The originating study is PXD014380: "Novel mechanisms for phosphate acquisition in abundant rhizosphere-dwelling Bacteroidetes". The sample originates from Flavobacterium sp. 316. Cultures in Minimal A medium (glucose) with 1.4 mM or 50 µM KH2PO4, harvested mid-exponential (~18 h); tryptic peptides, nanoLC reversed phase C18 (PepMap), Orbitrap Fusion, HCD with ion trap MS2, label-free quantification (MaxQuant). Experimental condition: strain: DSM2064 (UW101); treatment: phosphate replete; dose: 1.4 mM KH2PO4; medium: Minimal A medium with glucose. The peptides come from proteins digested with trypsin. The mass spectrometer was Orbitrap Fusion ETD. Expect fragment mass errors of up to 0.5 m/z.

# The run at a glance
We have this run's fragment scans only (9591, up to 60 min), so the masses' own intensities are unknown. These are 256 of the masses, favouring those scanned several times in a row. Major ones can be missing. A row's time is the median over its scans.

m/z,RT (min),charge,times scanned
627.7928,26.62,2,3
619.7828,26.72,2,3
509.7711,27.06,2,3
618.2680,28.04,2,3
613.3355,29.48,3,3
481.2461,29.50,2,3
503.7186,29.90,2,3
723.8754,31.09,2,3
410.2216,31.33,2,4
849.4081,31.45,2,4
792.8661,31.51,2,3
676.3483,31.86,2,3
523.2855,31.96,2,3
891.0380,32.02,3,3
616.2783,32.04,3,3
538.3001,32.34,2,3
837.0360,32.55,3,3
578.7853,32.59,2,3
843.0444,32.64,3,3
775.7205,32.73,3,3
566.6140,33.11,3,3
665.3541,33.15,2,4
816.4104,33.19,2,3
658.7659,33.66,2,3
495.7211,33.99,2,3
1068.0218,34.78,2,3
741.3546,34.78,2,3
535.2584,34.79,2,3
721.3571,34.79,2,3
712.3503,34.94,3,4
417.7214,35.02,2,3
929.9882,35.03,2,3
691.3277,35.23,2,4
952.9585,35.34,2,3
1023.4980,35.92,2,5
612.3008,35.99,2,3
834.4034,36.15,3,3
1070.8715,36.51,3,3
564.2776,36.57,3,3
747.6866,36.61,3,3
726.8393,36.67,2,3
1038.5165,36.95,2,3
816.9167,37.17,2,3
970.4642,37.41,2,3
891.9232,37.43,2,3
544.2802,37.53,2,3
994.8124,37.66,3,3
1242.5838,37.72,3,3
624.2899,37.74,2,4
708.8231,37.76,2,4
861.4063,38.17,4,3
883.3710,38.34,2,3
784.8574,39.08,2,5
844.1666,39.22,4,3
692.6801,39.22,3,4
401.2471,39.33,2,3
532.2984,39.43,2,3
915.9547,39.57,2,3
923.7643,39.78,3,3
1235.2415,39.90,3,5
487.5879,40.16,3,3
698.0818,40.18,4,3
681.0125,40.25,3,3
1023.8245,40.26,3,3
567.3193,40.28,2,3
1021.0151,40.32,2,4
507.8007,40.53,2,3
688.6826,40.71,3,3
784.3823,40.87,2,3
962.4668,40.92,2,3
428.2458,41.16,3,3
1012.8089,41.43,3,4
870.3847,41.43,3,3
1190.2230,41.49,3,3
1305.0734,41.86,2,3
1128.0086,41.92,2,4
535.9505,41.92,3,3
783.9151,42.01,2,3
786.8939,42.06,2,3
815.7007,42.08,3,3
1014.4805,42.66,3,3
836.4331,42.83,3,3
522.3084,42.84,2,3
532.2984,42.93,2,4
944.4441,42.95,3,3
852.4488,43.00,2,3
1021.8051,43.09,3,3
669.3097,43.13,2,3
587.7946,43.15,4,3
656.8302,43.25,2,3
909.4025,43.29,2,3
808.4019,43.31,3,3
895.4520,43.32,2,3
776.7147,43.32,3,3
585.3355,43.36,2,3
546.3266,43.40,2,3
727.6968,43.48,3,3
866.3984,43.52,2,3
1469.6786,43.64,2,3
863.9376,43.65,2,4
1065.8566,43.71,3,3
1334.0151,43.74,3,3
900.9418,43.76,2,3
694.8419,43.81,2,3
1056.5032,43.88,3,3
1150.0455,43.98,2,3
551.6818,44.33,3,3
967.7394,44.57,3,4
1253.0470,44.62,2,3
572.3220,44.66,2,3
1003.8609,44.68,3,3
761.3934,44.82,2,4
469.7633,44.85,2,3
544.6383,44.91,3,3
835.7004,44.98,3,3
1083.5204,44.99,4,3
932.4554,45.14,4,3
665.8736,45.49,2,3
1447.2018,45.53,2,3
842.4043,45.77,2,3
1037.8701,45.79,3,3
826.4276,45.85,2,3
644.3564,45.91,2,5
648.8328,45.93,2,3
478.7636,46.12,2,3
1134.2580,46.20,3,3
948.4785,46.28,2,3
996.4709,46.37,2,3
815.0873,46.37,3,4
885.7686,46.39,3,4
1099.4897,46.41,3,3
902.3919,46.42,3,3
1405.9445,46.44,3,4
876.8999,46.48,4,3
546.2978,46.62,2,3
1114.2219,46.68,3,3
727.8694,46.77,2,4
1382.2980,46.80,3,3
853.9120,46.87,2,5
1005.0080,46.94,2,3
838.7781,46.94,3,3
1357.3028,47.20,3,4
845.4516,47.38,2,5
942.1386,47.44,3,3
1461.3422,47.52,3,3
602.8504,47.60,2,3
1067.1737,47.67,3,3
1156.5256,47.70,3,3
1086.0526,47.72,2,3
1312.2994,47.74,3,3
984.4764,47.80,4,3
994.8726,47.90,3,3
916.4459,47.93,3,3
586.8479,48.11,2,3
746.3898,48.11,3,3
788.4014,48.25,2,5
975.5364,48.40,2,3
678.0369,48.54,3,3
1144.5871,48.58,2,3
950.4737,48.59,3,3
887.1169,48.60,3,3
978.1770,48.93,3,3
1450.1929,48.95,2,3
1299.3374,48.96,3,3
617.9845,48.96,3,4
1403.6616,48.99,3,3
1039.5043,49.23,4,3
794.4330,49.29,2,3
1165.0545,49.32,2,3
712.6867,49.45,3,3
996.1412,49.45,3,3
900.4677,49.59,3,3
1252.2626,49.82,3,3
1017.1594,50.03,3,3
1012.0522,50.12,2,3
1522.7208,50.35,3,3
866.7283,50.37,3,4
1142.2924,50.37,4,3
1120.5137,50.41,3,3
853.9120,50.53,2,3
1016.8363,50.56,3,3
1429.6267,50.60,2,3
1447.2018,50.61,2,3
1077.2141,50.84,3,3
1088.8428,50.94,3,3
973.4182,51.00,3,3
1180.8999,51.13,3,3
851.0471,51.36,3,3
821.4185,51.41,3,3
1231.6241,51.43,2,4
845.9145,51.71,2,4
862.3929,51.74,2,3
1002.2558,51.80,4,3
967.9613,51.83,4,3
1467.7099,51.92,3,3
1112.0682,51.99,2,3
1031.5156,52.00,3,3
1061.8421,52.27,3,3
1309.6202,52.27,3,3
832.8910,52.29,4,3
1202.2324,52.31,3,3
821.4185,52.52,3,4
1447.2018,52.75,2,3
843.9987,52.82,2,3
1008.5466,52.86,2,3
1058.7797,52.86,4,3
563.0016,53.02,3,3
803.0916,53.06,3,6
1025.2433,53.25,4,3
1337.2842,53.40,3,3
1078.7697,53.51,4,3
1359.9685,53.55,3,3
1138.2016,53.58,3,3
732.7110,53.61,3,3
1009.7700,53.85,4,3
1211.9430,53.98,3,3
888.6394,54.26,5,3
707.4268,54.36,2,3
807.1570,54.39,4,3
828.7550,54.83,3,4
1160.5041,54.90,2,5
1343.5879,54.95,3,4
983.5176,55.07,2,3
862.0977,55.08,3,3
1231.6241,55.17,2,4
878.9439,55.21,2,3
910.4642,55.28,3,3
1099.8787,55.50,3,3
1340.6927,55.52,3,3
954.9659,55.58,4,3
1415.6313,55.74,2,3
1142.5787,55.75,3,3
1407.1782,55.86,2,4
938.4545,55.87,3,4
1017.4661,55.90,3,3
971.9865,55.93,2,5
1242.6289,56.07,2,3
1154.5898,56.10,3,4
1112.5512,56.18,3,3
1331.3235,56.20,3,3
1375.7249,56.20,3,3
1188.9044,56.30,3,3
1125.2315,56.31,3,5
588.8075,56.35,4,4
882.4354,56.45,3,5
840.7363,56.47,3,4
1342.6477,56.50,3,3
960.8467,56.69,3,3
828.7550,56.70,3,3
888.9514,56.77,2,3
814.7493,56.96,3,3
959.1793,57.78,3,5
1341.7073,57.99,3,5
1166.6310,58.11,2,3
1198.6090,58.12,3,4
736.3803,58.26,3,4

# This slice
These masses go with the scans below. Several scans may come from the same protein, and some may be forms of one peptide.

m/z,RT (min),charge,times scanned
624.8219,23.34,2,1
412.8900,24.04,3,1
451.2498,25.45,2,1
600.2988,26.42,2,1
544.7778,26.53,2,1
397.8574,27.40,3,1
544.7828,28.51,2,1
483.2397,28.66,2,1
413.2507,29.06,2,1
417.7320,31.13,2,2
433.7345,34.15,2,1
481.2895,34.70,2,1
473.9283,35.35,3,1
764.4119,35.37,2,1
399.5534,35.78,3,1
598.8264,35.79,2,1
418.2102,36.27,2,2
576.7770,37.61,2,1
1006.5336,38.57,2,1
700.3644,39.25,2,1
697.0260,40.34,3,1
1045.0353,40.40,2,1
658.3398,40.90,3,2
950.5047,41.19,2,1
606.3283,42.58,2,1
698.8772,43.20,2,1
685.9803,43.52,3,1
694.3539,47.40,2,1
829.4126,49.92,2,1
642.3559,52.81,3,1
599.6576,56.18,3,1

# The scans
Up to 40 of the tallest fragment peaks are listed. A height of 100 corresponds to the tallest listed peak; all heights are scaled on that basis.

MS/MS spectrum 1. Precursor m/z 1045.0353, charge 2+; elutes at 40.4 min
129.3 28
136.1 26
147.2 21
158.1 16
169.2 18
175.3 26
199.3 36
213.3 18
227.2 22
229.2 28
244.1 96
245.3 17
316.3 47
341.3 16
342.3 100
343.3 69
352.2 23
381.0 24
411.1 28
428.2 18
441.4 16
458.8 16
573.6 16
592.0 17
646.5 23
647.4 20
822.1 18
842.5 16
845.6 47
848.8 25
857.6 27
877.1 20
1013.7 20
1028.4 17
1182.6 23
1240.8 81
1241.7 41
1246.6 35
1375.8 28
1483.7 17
Possible peptides:
1) IIDVTGDEPVEMKGYVPAR, fairly confident, 90%
From: 2,3,4,5-tetrahydropyridine-2,6-dicarboxylate N-succinyltransferase (dapD, A0AAC9D0A7, Flavobacterium anhuiense)
Peak assignments: 136.1 [imm Y], 158.1 [y1-NH3], 175.3 [y1], 199.3 [a2], 227.2 [b2], 229.2 [y2-NH3], 342.3 [b3], 441.4 [b4], 1246.6 [y11], 1375.8 [y12]

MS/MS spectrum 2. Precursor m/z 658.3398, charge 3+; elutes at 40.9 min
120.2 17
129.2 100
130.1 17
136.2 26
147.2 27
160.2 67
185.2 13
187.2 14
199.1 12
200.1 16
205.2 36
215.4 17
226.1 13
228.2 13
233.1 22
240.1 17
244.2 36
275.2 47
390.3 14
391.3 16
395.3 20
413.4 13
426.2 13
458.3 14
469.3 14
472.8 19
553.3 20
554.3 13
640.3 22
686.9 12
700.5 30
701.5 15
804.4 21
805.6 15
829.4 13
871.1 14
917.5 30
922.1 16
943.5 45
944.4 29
Possible peptides:
1) MTSEKLNLINEFYDKK, confident, 99%
From: Putative secreted protein (NU08_4212, A0A444VTL4, Flavobacterium anhuiense)
Peak assignments: 120.2 [imm F], 136.2 [imm Y], 147.2 [y1], 205.2 [a2], 233.1 [b2], 275.2 [y2], 390.3 [y3], 553.3 [y4], 804.4 [b7], 829.4 [y6], 871.1 [y14++], 917.5 [b8], 943.5 [y7], 944.4 [y7 isotope]

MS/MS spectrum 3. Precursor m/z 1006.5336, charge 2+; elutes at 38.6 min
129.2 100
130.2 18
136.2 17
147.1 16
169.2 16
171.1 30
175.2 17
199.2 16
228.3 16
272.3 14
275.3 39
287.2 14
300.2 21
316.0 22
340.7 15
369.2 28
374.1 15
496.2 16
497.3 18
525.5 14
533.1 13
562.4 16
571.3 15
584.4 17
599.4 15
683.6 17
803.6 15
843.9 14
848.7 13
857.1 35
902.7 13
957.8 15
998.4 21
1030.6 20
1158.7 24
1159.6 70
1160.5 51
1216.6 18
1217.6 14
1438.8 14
Possible peptides:
1) VAEPVGDKWQVNEWVKK, confident, 99%
From: 2,3,4,5-tetrahydropyridine-2,6-dicarboxylate N-succinyltransferase (dapD, A0AAC9D0A7, Flavobacterium anhuiense)
Peak assignments: 129.2 [y1-H2O], 147.1 [y1], 171.1 [b2], 272.3 [a3], 275.3 [y2], 300.2 [b3], 369.2 [a4], 374.1 [y3], 496.2 [b5], 525.5 [a6], 803.6 [y6], 857.1 [y14++], 902.7 [y7], 998.4 [p-NH3++], 1030.6 [y8], 1216.6 [y9], 1217.6 [y9 isotope]

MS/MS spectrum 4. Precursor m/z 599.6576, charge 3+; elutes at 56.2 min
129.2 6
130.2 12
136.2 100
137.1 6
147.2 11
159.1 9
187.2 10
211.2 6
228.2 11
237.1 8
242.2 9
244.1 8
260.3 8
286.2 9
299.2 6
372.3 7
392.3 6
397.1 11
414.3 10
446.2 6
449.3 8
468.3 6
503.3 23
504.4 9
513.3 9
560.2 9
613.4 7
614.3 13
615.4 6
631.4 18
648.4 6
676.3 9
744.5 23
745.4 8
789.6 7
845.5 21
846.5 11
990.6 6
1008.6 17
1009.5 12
Possible peptides:
1) VQGLDYIYTLQGWLK, leaning, 65%
2) VQGLDYLYTLQGWLK, doubtful, 30%
I/L variants: identical fragment masses.
From: DUF6443 domain-containing protein (UN65_10205, A0AAI8CI82, Flavobacterium columnare)
Peak assignments, assuming the first: 129.2 [y1-H2O], 130.2 [y1-NH3], 136.2 [imm Y], 147.2 [y1], 159.1 [imm W], 211.2 [b2-NH3], 228.2 [b2], 242.2 [y2-H2O], 260.3 [y2], 414.3 [y7-H2O++], 446.2 [y3], 503.3 [y4], 504.4 [y4 isotope], 513.3 [b5], 613.4 [y5-H2O], 614.3 [y5-NH3], 615.4 [y5-NH3 isotope], 631.4 [y5], 676.3 [b6], 744.5 [y6], 745.4 [y6 isotope], 789.6 [b7], 845.5 [y7], 846.5 [y7 isotope], 990.6 [y8-H2O], 1008.6 [y8], 1009.5 [y8 isotope]

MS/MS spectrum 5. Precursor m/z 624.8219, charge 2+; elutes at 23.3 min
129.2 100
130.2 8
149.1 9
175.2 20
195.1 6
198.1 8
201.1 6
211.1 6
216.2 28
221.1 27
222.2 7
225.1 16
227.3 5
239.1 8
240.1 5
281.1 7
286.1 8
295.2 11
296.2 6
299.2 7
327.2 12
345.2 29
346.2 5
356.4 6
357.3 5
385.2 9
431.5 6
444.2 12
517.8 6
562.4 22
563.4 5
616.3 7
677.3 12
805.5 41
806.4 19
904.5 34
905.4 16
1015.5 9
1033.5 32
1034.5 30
Possible peptides:
1) SKEVQDMQKR, confident, 99%
From: Periplasmic chaperone for outer membrane proteins Skp (SAMN02927916_0204, A0ABY0M591, Flavobacterium anhuiense)
Peak assignments: 175.2 [y1], 198.1 [b2-H2O], 216.2 [b2], 327.2 [b3-H2O], 345.2 [b3], 444.2 [b4], 562.4 [y4], 563.4 [y4 isotope], 677.3 [y5], 805.5 [y6], 806.4 [y6 isotope], 904.5 [y7], 905.4 [y7 isotope], 1015.5 [y8-H2O], 1033.5 [y8]

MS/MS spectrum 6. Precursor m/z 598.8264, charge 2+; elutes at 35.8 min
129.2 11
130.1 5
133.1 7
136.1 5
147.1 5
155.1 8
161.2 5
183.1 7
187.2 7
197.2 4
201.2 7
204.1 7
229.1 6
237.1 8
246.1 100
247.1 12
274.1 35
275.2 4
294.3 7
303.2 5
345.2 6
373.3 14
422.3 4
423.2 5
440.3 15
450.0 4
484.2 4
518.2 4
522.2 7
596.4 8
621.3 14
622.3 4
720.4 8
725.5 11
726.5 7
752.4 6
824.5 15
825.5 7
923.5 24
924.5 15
Possible peptides:
1) C[Carbamidomethyl]IVVEGVHVGK, confident, 99%
From: 2,3,4,5-tetrahydropyridine-2,6-dicarboxylate N-succinyltransferase (dapD, A0AAC9D0A7, Flavobacterium anhuiense)
Peak assignments: 129.2 [y1-H2O], 133.1 [a1], 147.1 [y1], 187.2 [y2-NH3], 204.1 [y2], 246.1 [a2], 274.1 [b2], 303.2 [y3], 345.2 [a3], 373.3 [b3], 422.3 [y4-H2O], 423.2 [y4-NH3], 440.3 [y4], 596.4 [y6], 725.5 [y7], 824.5 [y8], 825.5 [y8 isotope], 923.5 [y9], 924.5 [y9 isotope]

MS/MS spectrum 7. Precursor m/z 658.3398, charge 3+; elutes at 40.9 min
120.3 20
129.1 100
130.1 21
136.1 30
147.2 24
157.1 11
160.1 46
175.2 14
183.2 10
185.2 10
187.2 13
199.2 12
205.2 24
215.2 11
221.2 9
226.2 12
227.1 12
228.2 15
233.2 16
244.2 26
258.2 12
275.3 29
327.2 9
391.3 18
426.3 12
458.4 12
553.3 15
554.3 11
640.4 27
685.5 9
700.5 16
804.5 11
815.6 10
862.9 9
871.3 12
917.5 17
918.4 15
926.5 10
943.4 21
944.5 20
The same precursor as scan 2 and at about the same time. Shared peaks include that scan's b2, b7, b8, y1, y2, y4, y7 and y14++.
Possible peptides:
1) MTSEKLNLINEFYDKK, confident, 99%
From: Putative secreted protein (NU08_4212, A0A444VTL4, Flavobacterium anhuiense)
Peak assignments: 129.1 [y1-H2O], 136.1 [imm Y], 147.2 [y1], 205.2 [a2], 233.2 [b2], 258.2 [y2-NH3], 275.3 [y2], 553.3 [y4], 700.5 [y5], 804.5 [b7], 871.3 [y14++], 917.5 [b8], 926.5 [y7-NH3], 943.4 [y7]

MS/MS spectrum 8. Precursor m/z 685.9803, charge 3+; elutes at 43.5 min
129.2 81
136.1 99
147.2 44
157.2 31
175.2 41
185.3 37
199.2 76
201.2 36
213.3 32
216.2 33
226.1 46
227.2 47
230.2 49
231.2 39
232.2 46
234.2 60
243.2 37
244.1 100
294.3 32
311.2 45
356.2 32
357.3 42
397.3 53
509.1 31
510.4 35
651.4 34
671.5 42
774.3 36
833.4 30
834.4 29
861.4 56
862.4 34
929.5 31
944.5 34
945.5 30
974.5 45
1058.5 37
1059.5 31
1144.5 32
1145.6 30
Possible peptides:
1) ENILTGSPWEDKMGYC[Carbamidomethyl]R, fairly confident, 90%
From: Enamine deaminase RidA, house cleaning of reactive enamine intermediates, YjgF/YER057c/UK114 family (SAMN02927916_1555, A0ABY0LJF6, Flavobacterium anhuiense)
Peak assignments: 136.1 [imm Y], 157.2 [y1-H2O], 175.2 [y1], 216.2 [a2], 244.1 [b2], 357.3 [b3], 671.5 [y10++], 861.4 [b15++], 929.5 [y7], 1058.5 [y8], 1059.5 [y8 isotope]

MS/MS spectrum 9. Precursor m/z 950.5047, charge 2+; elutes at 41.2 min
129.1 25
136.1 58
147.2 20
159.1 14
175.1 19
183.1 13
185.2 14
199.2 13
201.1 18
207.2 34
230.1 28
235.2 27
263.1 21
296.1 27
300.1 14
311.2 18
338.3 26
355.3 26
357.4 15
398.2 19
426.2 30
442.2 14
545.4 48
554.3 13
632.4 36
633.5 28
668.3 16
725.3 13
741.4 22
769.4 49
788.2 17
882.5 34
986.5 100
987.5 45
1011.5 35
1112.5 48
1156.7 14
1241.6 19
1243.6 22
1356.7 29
Possible peptides: no confident match

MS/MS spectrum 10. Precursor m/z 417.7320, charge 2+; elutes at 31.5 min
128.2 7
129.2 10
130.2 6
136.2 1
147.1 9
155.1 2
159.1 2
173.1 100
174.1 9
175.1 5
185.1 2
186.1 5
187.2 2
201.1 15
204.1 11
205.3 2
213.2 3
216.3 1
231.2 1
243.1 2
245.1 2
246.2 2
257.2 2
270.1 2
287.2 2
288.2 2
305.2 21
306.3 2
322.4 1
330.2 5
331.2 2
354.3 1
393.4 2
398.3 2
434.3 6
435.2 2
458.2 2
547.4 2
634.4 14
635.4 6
Possible peptides:
1) SISIETGK, confident, 99%
From: Polyribonucleotide nucleotidyltransferase (pnp, A0AAC9CYT4, Flavobacterium anhuiense)
Peak assignments: 129.2 [y1-H2O], 147.1 [y1], 173.1 [a2], 186.1 [y2-H2O], 201.1 [b2], 204.1 [y2], 305.2 [y3], 434.3 [y4], 435.2 [y4 isotope], 634.4 [y6], 635.4 [y6 isotope]

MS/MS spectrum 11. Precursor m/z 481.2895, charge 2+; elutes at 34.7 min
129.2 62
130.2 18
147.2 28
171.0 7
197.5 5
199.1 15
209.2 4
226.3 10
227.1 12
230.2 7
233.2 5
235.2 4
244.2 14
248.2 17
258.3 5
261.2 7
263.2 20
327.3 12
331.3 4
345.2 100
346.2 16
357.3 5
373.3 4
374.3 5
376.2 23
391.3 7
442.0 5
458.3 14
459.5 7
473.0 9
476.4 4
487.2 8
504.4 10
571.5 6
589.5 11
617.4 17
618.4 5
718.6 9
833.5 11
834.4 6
Possible peptides:
1) KESLFIPK, fairly confident, 85%
2) KFLDTLPK, doubtful, 10%
More than one sequence is compatible with the scan.
From: Alpha/beta fold hydrolase (EJB19_13225, A0AA94F0H5, Flavobacterium columnare)
Peak assignments, assuming the first: 129.2 [y1-H2O], 147.2 [y1], 226.3 [y2-H2O], 227.1 [y2-NH3], 230.2 [a2], 244.2 [y2], 258.3 [b2], 327.3 [b3-H2O], 345.2 [b3], 357.3 [y3], 458.3 [b4], 504.4 [y4], 617.4 [y5], 618.4 [y5 isotope], 718.6 [b6], 833.5 [y7], 834.4 [y7 isotope]

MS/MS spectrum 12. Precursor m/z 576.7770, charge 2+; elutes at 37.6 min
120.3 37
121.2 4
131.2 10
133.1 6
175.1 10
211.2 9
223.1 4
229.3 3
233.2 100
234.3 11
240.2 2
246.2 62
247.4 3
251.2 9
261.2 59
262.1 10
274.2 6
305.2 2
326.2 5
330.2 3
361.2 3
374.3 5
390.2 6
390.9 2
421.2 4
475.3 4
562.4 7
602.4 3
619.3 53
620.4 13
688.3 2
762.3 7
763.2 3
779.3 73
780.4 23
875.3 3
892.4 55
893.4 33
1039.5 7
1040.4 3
Possible peptides: no reliable match

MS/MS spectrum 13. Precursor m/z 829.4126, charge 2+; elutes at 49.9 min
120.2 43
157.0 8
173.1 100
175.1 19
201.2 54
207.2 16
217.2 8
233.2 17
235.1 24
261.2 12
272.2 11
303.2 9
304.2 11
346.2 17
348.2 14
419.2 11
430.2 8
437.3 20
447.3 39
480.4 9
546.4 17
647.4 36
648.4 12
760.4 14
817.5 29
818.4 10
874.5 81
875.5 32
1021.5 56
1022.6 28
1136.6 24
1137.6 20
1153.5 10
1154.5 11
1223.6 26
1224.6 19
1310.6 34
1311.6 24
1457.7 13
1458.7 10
Possible peptides:
1) SIFSSDFGGLTVTGNR, confident, 99%
From: CARDB domain-containing protein (NU08_1559, A0A444W037, Flavobacterium anhuiense)
Peak assignments: 120.2 [imm F], 157.0 [y1-H2O], 173.1 [a2], 175.1 [y1], 201.2 [b2], 272.2 [y2-NH3], 346.2 [y3], 348.2 [b3], 430.2 [y4-NH3], 447.3 [y4], 546.4 [y5], 647.4 [y6], 648.4 [y6 isotope], 760.4 [y7], 817.5 [y8], 818.4 [y8 isotope], 874.5 [y9], 875.5 [y9 isotope], 1021.5 [y10], 1022.6 [y10 isotope], 1136.6 [y11], 1137.6 [y11 isotope], 1223.6 [y12], 1224.6 [y12 isotope], 1310.6 [y13], 1311.6 [y13 isotope], 1457.7 [y14], 1458.7 [y14 isotope]

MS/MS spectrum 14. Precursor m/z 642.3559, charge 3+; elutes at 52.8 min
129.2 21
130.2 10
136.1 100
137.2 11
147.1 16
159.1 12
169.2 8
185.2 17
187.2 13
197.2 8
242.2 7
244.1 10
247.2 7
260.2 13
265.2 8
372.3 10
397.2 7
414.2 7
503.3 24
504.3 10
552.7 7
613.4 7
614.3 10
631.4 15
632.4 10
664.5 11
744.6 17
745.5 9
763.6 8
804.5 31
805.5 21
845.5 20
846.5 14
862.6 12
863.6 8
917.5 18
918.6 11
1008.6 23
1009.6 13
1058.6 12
Possible peptides:
1) KVQGLDYLYTLQGWLK, confident, 99%
From: a variant or close relative of DUF6443 domain-containing protein (UN65_10205, A0AAI8CI82, Flavobacterium columnare)
Peak assignments: 129.2 [y1-H2O], 136.1 [imm Y], 147.1 [y1], 159.1 [imm W], 242.2 [y2-H2O], 260.2 [y2], 414.2 [y7-H2O++], 503.3 [y4], 504.3 [y4 isotope], 614.3 [y5-NH3], 631.4 [y5], 744.6 [y6], 745.5 [y6 isotope], 804.5 [b7], 805.5 [b7 isotope], 845.5 [y7], 846.5 [y7 isotope], 917.5 [b8], 918.6 [b8 isotope], 1008.6 [y8], 1009.6 [y8 isotope]

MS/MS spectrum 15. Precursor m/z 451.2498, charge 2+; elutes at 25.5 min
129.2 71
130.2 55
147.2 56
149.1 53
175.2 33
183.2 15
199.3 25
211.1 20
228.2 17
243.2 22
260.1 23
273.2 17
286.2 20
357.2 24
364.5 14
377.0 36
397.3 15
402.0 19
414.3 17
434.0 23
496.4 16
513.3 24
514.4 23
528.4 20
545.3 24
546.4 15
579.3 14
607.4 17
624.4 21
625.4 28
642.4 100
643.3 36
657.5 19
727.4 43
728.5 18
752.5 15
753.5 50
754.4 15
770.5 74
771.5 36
Possible peptides:
1) MQERPIK, confident, 99%
From: 3-phosphoshikimate 1-carboxyvinyltransferase (aroA, A0A444W034, Flavobacterium anhuiense)
Peak assignments: 147.2 [y1], 243.2 [b2-NH3 or y2-NH3], 260.1 [b2 or y2], 357.2 [y3], 513.3 [y4], 545.3 [b4], 625.4 [y5-NH3 or b5-NH3], 642.4 [y5], 643.3 [y5 isotope], 770.5 [y6], 771.5 [y6 isotope]

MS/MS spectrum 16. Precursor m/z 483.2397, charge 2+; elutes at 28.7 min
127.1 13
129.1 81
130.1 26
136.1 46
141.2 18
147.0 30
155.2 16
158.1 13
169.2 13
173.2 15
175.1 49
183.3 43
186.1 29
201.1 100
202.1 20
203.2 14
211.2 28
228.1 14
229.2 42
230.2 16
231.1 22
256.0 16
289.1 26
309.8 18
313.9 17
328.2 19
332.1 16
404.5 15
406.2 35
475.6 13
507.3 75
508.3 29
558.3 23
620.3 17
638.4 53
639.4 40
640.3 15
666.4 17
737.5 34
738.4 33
Possible peptides:
1) EVVMTGSSR, confident, 99%
From: 3-phosphoshikimate 1-carboxyvinyltransferase (aroA, A0A444W034, Flavobacterium anhuiense)
Peak assignments: 175.1 [y1], 201.1 [a2], 211.2 [b2-H2O], 229.2 [b2], 328.2 [b3], 406.2 [y4], 507.3 [y5], 508.3 [y5 isotope], 620.3 [y6-H2O], 638.4 [y6], 737.5 [y7]

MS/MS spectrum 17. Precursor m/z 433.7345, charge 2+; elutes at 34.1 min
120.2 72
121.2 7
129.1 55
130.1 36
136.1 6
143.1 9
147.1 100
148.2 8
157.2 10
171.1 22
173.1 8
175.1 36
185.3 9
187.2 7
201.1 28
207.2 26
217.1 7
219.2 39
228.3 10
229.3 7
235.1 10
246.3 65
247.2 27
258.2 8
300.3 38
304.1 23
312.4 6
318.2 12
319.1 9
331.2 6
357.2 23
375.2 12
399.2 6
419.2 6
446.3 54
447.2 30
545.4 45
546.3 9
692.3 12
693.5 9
Possible peptides:
1) SSFVAEVK, confident, 98%
From: Ketol-acid reductoisomerase (NADP(+)) (ilvC, A0A444VYI4, Flavobacterium anhuiense)
Peak assignments: 120.2 [imm F], 129.1 [y1-H2O], 147.1 [y1 or a2], 157.2 [b2-H2O], 175.1 [b2], 228.3 [y2-H2O], 246.3 [y2], 304.1 [b3-H2O], 357.2 [y3-H2O], 375.2 [y3], 446.3 [y4], 545.4 [y5], 546.3 [y5 isotope], 692.3 [y6 or a7]

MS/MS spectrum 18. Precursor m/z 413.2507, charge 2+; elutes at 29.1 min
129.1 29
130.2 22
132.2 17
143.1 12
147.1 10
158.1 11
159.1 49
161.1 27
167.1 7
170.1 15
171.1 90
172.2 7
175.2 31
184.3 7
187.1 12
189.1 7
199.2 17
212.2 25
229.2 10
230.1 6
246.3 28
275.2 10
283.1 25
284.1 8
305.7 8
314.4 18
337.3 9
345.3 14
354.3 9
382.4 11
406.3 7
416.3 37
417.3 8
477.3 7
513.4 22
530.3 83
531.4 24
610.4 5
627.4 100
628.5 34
Possible peptides:
1) VVPNAVAR, confident, 99%
From: 2,3,4,5-tetrahydropyridine-2,6-dicarboxylate N-succinyltransferase (dapD, A0AAC9D0A7, Flavobacterium anhuiense)
Peak assignments: 171.1 [a2], 175.2 [y1], 199.2 [b2], 229.2 [y2-NH3], 246.3 [y2], 314.4 [y6++], 345.3 [y3], 416.3 [y4], 417.3 [y4 isotope], 530.3 [y5], 531.4 [y5 isotope], 610.4 [y6-NH3], 627.4 [y6], 628.5 [y6 isotope]

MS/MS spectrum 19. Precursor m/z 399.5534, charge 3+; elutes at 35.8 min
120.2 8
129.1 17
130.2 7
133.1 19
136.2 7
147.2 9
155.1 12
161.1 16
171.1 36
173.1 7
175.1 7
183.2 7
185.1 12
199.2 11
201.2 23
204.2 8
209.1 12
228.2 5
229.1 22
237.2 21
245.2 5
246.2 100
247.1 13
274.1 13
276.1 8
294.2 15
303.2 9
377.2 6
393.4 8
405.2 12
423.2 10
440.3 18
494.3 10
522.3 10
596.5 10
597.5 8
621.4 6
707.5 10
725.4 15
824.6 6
The same neutral mass as scan 6, at another charge and at about the same time. Shared peaks include that scan's b2, y1, y2, y3, y4, y6, y7 and y8.
Possible peptides:
1) C[Carbamidomethyl]IVVEGVHVGK, confident, 99%
From: 2,3,4,5-tetrahydropyridine-2,6-dicarboxylate N-succinyltransferase (dapD, A0AAC9D0A7, Flavobacterium anhuiense)
Peak assignments: 133.1 [a1], 147.2 [y1], 204.2 [y2], 246.2 [a2], 274.1 [b2], 303.2 [y3], 440.3 [y4], 522.3 [y5-NH3], 596.5 [y6], 725.4 [y7], 824.6 [y8]

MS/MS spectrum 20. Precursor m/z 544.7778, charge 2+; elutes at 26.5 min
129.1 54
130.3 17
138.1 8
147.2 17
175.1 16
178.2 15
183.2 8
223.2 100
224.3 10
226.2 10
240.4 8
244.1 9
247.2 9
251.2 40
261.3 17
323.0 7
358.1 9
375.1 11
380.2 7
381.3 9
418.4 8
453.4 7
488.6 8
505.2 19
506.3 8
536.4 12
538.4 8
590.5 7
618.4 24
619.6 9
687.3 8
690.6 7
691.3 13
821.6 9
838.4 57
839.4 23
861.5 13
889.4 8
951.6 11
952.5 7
Possible peptides:
1) HIFTGSANNK, confident, 99%
From: Aminotransferase (NU08_2004, A0A444W0C3, Flavobacterium anhuiense)
Peak assignments: 129.1 [y1-H2O], 147.2 [y1], 223.2 [a2], 244.1 [y2-NH3], 251.2 [b2], 261.3 [y2], 358.1 [y3-NH3], 375.1 [y3], 380.2 [b3-H2O], 538.4 [b5-H2O], 691.3 [y7], 838.4 [y8], 839.4 [y8 isotope], 951.6 [y9], 952.5 [y9 isotope]

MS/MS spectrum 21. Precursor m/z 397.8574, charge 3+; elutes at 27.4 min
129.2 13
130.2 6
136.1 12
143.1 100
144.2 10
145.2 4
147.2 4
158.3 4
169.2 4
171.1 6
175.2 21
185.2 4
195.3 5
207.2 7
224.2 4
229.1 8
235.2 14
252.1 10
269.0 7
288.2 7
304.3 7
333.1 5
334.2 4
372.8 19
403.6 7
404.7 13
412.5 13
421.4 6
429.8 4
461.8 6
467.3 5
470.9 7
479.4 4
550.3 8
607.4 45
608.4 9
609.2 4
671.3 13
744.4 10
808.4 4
Possible peptides:
1) GIVNHGM[Oxidation]YER, confident, 99%
From: DegT/DnrJ/EryC1/StrS aminotransferase (NU08_1484, A0A444W1N8, Flavobacterium anhuiense)
Peak assignments: 136.1 [imm Y], 143.1 [a2], 171.1 [b2], 175.2 [y1], 252.1 [b3-H2O or b5-H2O++], 304.3 [y2], 404.7 [y6++], 461.8 [y7++], 467.3 [y3], 671.3 [y5], 808.4 [y6]

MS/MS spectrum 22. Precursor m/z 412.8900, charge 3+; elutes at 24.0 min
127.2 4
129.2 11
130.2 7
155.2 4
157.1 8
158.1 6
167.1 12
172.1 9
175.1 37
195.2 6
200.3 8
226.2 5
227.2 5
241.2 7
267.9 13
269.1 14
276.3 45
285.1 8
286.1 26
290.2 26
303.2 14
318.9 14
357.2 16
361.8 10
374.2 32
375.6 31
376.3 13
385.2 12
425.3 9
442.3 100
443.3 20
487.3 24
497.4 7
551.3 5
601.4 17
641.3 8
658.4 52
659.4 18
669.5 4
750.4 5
Possible peptides:
1) REVGHGNLAQR, confident, 99%
From: Polyribonucleotide nucleotidyltransferase (pnp, A0AAC9CYT4, Flavobacterium anhuiense)
Peak assignments: 129.2 [a1], 157.1 [y1-H2O], 175.1 [y1], 269.1 [b2-NH3], 286.1 [b2], 290.2 [b5++], 303.2 [y2], 318.9 [b6++], 357.2 [a3 or y3-NH3], 374.2 [y3], 375.6 [b7++], 385.2 [b3], 425.3 [b4-NH3], 442.3 [b4], 443.3 [b4 isotope], 487.3 [y4], 601.4 [y5], 641.3 [y6-NH3], 658.4 [y6], 659.4 [y6 isotope], 750.4 [b7]

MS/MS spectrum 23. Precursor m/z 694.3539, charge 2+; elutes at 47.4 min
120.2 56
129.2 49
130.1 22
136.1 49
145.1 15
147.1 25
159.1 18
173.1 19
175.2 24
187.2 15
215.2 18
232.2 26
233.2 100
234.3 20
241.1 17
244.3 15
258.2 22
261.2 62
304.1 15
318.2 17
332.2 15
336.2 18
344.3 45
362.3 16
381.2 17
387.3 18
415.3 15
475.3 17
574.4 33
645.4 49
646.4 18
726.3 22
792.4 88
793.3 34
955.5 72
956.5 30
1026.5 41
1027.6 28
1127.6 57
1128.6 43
Possible peptides:
1) FLTAYFAVNEGR, confident, 99%
From: 3-phosphoshikimate 1-carboxyvinyltransferase (aroA, A0A444W034, Flavobacterium anhuiense)
Peak assignments: 136.1 [imm Y], 175.2 [y1], 215.2 [y2-NH3], 232.2 [y2], 233.2 [a2], 261.2 [b2], 344.3 [b3-H2O], 362.3 [b3], 415.3 [b4-H2O], 475.3 [y4], 574.4 [y5], 645.4 [y6], 646.4 [y6 isotope], 792.4 [y7], 793.3 [y7 isotope], 955.5 [y8], 956.5 [y8 isotope], 1026.5 [y9], 1127.6 [y10], 1128.6 [y10 isotope]

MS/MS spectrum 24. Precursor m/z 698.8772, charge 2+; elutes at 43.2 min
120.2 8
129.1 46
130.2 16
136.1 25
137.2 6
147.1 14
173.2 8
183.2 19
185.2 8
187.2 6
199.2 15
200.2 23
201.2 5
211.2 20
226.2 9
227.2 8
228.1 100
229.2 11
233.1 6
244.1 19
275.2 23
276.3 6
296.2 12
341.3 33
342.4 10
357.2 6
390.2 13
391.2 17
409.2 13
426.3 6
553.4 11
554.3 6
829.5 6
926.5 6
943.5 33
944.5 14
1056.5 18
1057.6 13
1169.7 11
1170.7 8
Relative to scan 2, the neutral mass is about 576.26 Da lighter. Recurring here: that scan's y1, y2, y3, y4, y6 and y7. Moved by the same mass: scan 2's b7 to 228.1 (b2 here), b8 to 341.3 (b3 here).
Possible peptides:
1) LNLINEFYDKK, confident, 99%
From: Putative secreted protein (NU08_4212, A0A444VTL4, Flavobacterium anhuiense)
Peak assignments: 120.2 [imm F], 129.1 [y1-H2O], 136.1 [imm Y], 147.1 [y1], 200.2 [a2], 211.2 [b2-NH3], 228.1 [b2], 275.2 [y2], 341.3 [b3], 390.2 [y3], 426.3 [a4], 553.4 [y4], 829.5 [y6], 926.5 [y7-NH3], 943.5 [y7], 944.5 [y7 isotope], 1056.5 [y8], 1057.6 [y8 isotope], 1169.7 [y9], 1170.7 [y9 isotope]

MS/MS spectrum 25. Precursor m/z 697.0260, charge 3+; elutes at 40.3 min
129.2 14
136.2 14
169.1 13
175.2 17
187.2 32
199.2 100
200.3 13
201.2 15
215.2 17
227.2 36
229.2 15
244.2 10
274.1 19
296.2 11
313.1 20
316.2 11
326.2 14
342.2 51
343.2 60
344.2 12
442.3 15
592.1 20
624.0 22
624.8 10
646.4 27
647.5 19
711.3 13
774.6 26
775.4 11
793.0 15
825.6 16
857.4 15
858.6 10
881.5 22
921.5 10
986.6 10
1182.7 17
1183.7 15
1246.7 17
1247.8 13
The same neutral mass as scan 1, at another charge and at about the same time. Shared peaks include scan 1's b2, b3, y1 and y11.
Possible peptides:
1) IIDVTGDEPVEMKGYVPAR, fairly confident, 90%
From: 2,3,4,5-tetrahydropyridine-2,6-dicarboxylate N-succinyltransferase (dapD, A0AAC9D0A7, Flavobacterium anhuiense)
Peak assignments: 136.2 [imm Y], 175.2 [y1], 199.2 [a2], 227.2 [b2], 229.2 [y2-NH3], 326.2 [y3-NH3], 342.2 [b3], 343.2 [y3], 442.3 [y4], 624.0 [y11++], 774.6 [y14++], 921.5 [y8], 1246.7 [y11], 1247.8 [y11 isotope]

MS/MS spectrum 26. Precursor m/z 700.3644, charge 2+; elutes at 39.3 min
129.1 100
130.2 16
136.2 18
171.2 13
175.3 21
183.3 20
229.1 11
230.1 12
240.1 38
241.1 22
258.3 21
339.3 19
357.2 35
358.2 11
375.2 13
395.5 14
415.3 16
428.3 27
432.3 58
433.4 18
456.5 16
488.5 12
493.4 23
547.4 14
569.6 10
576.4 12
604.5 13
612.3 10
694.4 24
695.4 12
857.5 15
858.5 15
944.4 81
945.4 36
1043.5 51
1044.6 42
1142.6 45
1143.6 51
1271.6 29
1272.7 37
Possible peptides:
1) KEVVSYFDGSLR, confident, 99%
From: DUF6443 domain-containing protein (UN65_10205, A0AAI8CI82, Flavobacterium columnare)
Peak assignments: 136.2 [imm Y], 175.3 [y1], 230.1 [a2], 240.1 [b2-H2O], 258.3 [b2], 339.3 [b3-H2O], 357.2 [b3], 358.2 [b3 isotope], 375.2 [y3], 415.3 [y4-NH3], 428.3 [a4], 432.3 [y4], 433.4 [y4 isotope], 456.5 [b4], 547.4 [y5], 694.4 [y6], 695.4 [y6 isotope], 857.5 [y7], 944.4 [y8], 945.4 [y8 isotope], 1043.5 [y9], 1044.6 [y9 isotope], 1142.6 [y10], 1271.6 [y11]

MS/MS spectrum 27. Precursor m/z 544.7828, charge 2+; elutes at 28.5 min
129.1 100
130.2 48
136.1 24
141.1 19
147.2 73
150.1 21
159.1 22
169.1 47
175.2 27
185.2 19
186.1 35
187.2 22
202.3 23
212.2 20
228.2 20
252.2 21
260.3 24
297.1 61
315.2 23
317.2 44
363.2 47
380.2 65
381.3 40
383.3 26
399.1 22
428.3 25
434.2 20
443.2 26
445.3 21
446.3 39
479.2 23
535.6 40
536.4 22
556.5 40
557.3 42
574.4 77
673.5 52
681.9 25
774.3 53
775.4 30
Possible peptides:
1) EGQTVQEGIK, confident, 99%
From: Alpha/beta hydrolase (NU08_2602, A0A444VXF8, Flavobacterium anhuiense)
Peak assignments: 129.1 [y1-H2O], 147.2 [y1], 159.1 [a2], 169.1 [b2-H2O], 260.3 [y2], 297.1 [b3-H2O], 315.2 [b3], 317.2 [y3], 399.1 [b4-NH3], 428.3 [y4-H2O], 446.3 [y4], 535.6 [p-H2O++], 574.4 [y5], 673.5 [y6], 774.3 [y7], 775.4 [y7 isotope]

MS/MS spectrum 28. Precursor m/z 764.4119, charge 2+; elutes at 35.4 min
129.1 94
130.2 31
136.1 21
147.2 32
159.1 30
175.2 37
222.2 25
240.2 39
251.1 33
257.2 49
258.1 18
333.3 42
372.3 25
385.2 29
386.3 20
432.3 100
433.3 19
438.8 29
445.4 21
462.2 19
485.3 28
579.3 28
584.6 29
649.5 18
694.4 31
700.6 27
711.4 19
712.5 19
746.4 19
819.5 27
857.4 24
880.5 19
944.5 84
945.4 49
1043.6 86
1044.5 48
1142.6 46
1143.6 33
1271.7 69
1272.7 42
Against scan 26, this peptide measures about 128.09 Da heavier. Recurring here: scan 26's y1, y4, y6, y7, y8, y9, y10 and y11. Shifted by that mass: scan 26's b2 to 386.3 (b3 here), b3 to 485.3 (b4 here), b4 to 584.6 (b5 here).
Possible peptides:
1) KKEVVSYFDGSLR, confident, 99%
From: DUF6443 domain-containing protein (UN65_10205, A0AAI8CI82, Flavobacterium columnare)
Peak assignments: 136.1 [imm Y], 175.2 [y1], 240.2 [b2-NH3], 257.2 [b2], 386.3 [b3], 432.3 [y4], 433.3 [y4 isotope], 485.3 [b4], 584.6 [b5], 694.4 [y6], 700.6 [y12++], 857.4 [y7], 944.5 [y8], 945.4 [y8 isotope], 1043.6 [y9], 1044.5 [y9 isotope], 1142.6 [y10], 1143.6 [y10 isotope], 1271.7 [y11], 1272.7 [y11 isotope]

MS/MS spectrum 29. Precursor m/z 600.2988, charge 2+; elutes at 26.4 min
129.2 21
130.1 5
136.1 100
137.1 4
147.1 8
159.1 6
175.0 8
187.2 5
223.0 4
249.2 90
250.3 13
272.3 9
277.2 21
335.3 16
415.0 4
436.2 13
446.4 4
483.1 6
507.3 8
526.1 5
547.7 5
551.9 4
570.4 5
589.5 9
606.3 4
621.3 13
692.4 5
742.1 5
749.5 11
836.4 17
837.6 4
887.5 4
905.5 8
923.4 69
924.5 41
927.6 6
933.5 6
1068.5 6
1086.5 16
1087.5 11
Possible peptides:
1) IYSSGANATSTK, confident, 99%
From: DUF5723 domain-containing protein (SAMN02927916_1698, A0ABY0LKR1, Flavobacterium anhuiense)
Peak assignments: 129.2 [y1-H2O], 136.1 [imm Y], 147.1 [y1], 249.2 [a2], 277.2 [b2], 335.3 [y3], 436.2 [y4], 507.3 [y5], 621.3 [y6], 692.4 [y7], 749.5 [y8], 836.4 [y9], 837.6 [y9 isotope], 905.5 [y10-H2O], 923.4 [y10], 924.5 [y10 isotope], 1068.5 [y11-H2O], 1086.5 [y11], 1087.5 [y11 isotope]

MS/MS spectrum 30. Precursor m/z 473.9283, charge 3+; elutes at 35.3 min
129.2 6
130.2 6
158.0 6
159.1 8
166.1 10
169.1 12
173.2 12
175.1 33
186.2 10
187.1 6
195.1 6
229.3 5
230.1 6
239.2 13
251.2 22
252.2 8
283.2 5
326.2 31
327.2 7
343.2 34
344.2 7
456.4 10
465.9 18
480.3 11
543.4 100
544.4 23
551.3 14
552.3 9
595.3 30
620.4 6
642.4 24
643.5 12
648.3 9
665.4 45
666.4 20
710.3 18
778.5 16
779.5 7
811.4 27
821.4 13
Possible peptides:
1) LHNDANIVSIPAR, confident, 99%
From: Ribose 5-phosphate isomerase B (SAMN02927916_0892, A0ABY0LB64, Flavobacterium anhuiense)
Peak assignments: 158.0 [y1-NH3], 175.1 [y1], 251.2 [b2], 326.2 [y3-NH3], 343.2 [y3], 456.4 [y4], 480.3 [b4], 543.4 [y5], 544.4 [y5 isotope], 551.3 [b5], 642.4 [y6], 643.5 [y6 isotope], 665.4 [b6], 666.4 [b6 isotope], 778.5 [b7], 779.5 [b7 isotope]

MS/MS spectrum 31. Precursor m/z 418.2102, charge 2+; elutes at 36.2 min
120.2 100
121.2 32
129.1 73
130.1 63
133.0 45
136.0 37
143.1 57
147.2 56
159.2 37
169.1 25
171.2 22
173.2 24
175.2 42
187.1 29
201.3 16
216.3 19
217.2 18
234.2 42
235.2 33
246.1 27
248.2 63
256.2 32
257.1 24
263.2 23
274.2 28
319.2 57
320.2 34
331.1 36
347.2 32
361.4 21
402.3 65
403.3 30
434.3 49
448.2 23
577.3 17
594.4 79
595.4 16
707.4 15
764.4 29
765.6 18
Possible peptides:
1) AGLC[Carbamidomethyl]WTK, confident, 99%
From: Ribose 5-phosphate isomerase B (SAMN02927916_0892, A0ABY0LB64, Flavobacterium anhuiense)
Peak assignments: 129.1 [b2], 147.2 [y1], 159.2 [imm W], 248.2 [y2], 402.3 [b4], 434.3 [y3], 577.3 [y4-NH3], 594.4 [y4], 595.4 [y4 isotope], 707.4 [y5], 764.4 [y6], 765.6 [y6 isotope]

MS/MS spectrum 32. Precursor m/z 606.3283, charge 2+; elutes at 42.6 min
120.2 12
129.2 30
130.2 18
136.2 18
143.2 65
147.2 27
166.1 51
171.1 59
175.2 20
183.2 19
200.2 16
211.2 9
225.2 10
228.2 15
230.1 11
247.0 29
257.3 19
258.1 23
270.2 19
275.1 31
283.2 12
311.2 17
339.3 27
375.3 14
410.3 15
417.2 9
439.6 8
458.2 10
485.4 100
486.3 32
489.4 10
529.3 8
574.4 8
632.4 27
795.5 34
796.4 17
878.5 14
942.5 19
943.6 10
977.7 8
Possible peptides:
1) AVVM[Oxidation]YFPIQK, confident, 99%
From: 2,3,4,5-tetrahydropyridine-2,6-dicarboxylate N-succinyltransferase (dapD, A0AAC9D0A7, Flavobacterium anhuiense)
Peak assignments: 120.2 [imm F], 129.2 [y1-H2O], 136.2 [imm Y], 143.2 [a2], 147.2 [y1], 171.1 [b2], 257.3 [y2-H2O], 258.1 [y2-NH3], 270.2 [b3], 275.1 [y2], 417.2 [b4], 485.4 [y4], 486.3 [y4 isotope], 632.4 [y5], 795.5 [y6], 796.4 [y6 isotope], 942.5 [y7], 943.6 [y7 isotope]

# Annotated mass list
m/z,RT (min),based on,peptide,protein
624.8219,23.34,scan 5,SKEVQDMQKR,Periplasmic chaperone for outer membrane proteins Skp (A0ABY0M591)
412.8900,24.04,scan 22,REVGHGNLAQR,pnp
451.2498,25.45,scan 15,MQERPIK,aroA
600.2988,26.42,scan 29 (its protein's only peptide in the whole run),IYSSGANATSTK,DUF5723 domain-containing protein (A0ABY0LKR1) (rests on one peptide)
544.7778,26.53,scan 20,HIFTGSANNK,Aminotransferase (A0A444W0C3)
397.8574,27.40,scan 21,GIVNHGM[Oxidation]YER,DegT/DnrJ/EryC1/StrS aminotransferase (A0A444W1N8)
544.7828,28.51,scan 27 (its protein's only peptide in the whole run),EGQTVQEGIK,Alpha/beta hydrolase (A0A444VXF8) (rests on one peptide)
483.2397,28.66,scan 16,EVVMTGSSR,aroA
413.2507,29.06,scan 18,VVPNAVAR,dapD
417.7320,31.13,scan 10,SISIETGK,pnp
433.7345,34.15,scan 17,SSFVAEVK,ilvC
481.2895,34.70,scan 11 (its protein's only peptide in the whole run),KESLFIPK,Alpha/beta fold hydrolase (A0AA94F0H5) (rests on one peptide)
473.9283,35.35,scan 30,LHNDANIVSIPAR,Ribose 5-phosphate isomerase B (A0ABY0LB64)
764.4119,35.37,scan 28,KKEVVSYFDGSLR,DUF6443 domain-containing protein (A0AAI8CI82)
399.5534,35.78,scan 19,C[Carbamidomethyl]IVVEGVHVGK,dapD
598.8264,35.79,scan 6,C[Carbamidomethyl]IVVEGVHVGK,dapD
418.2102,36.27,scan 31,AGLC[Carbamidomethyl]WTK,Ribose 5-phosphate isomerase B (A0ABY0LB64)
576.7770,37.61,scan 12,not assigned,-
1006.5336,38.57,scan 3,VAEPVGDKWQVNEWVKK,dapD
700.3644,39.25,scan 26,KEVVSYFDGSLR,DUF6443 domain-containing protein (A0AAI8CI82)
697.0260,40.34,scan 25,IIDVTGDEPVEMKGYVPAR,dapD
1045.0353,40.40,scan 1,IIDVTGDEPVEMKGYVPAR,dapD
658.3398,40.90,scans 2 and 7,MTSEKLNLINEFYDKK,Putative secreted protein (A0A444VTL4)
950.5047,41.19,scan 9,not assigned,-
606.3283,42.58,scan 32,AVVM[Oxidation]YFPIQK,dapD
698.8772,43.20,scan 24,LNLINEFYDKK,Putative secreted protein (A0A444VTL4)
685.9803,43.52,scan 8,ENILTGSPWEDKMGYC[Carbamidomethyl]R,"Enamine deaminase RidA, house cleaning of reactive enamine intermediates, YjgF/YER057c/UK114 family (A0ABY0LJF6)"
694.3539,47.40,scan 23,FLTAYFAVNEGR,aroA
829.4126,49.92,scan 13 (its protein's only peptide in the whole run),SIFSSDFGGLTVTGNR,CARDB domain-containing protein (A0A444W037) (rests on one peptide)
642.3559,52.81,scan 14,KVQGLDYLYTLQGWLK,a variant or close relative of DUF6443 domain-containing protein (A0AAI8CI82)
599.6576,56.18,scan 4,VQGLDYIYTLQGWLK (I or L uncertain),DUF6443 domain-containing protein (A0AAI8CI82)

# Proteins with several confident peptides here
- Scans 1, 3, 6, 18, 19, 25 and 32: 5 peptides of 2,3,4,5-tetrahydropyridine-2,6-dicarboxylate N-succinyltransferase (dapD, A0AAC9D0A7, Flavobacterium anhuiense). These scans cover residues 41-67, 95-102, 178-188 and 204-222 of its 271 residues.
- Scans 2, 7 and 24: 2 peptides of Putative secreted protein (NU08_4212, A0A444VTL4, Flavobacterium anhuiense). These scans cover residues 504-519 of its 732 residues.
- Scans 4, 14, 26 and 28: 4 peptides of DUF6443 domain-containing protein (UN65_10205, A0AAI8CI82, Flavobacterium columnare) or of its close relatives.
- Scans 10 and 22: 2 peptides of Polyribonucleotide nucleotidyltransferase (pnp, A0AAC9CYT4, Flavobacterium anhuiense). These scans cover residues 17-24 and 406-416 of its 714 residues.
- Scans 15, 16 and 23: 3 peptides of 3-phosphoshikimate 1-carboxyvinyltransferase (aroA, A0A444W034, Flavobacterium anhuiense). These scans cover residues 76-103 of its 409 residues.
- Scans 30 and 31: 2 peptides of Ribose 5-phosphate isomerase B (SAMN02927916_0892, A0ABY0LB64, Flavobacterium anhuiense). These scans cover residues 83-89 and 97-109 of its 143 residues.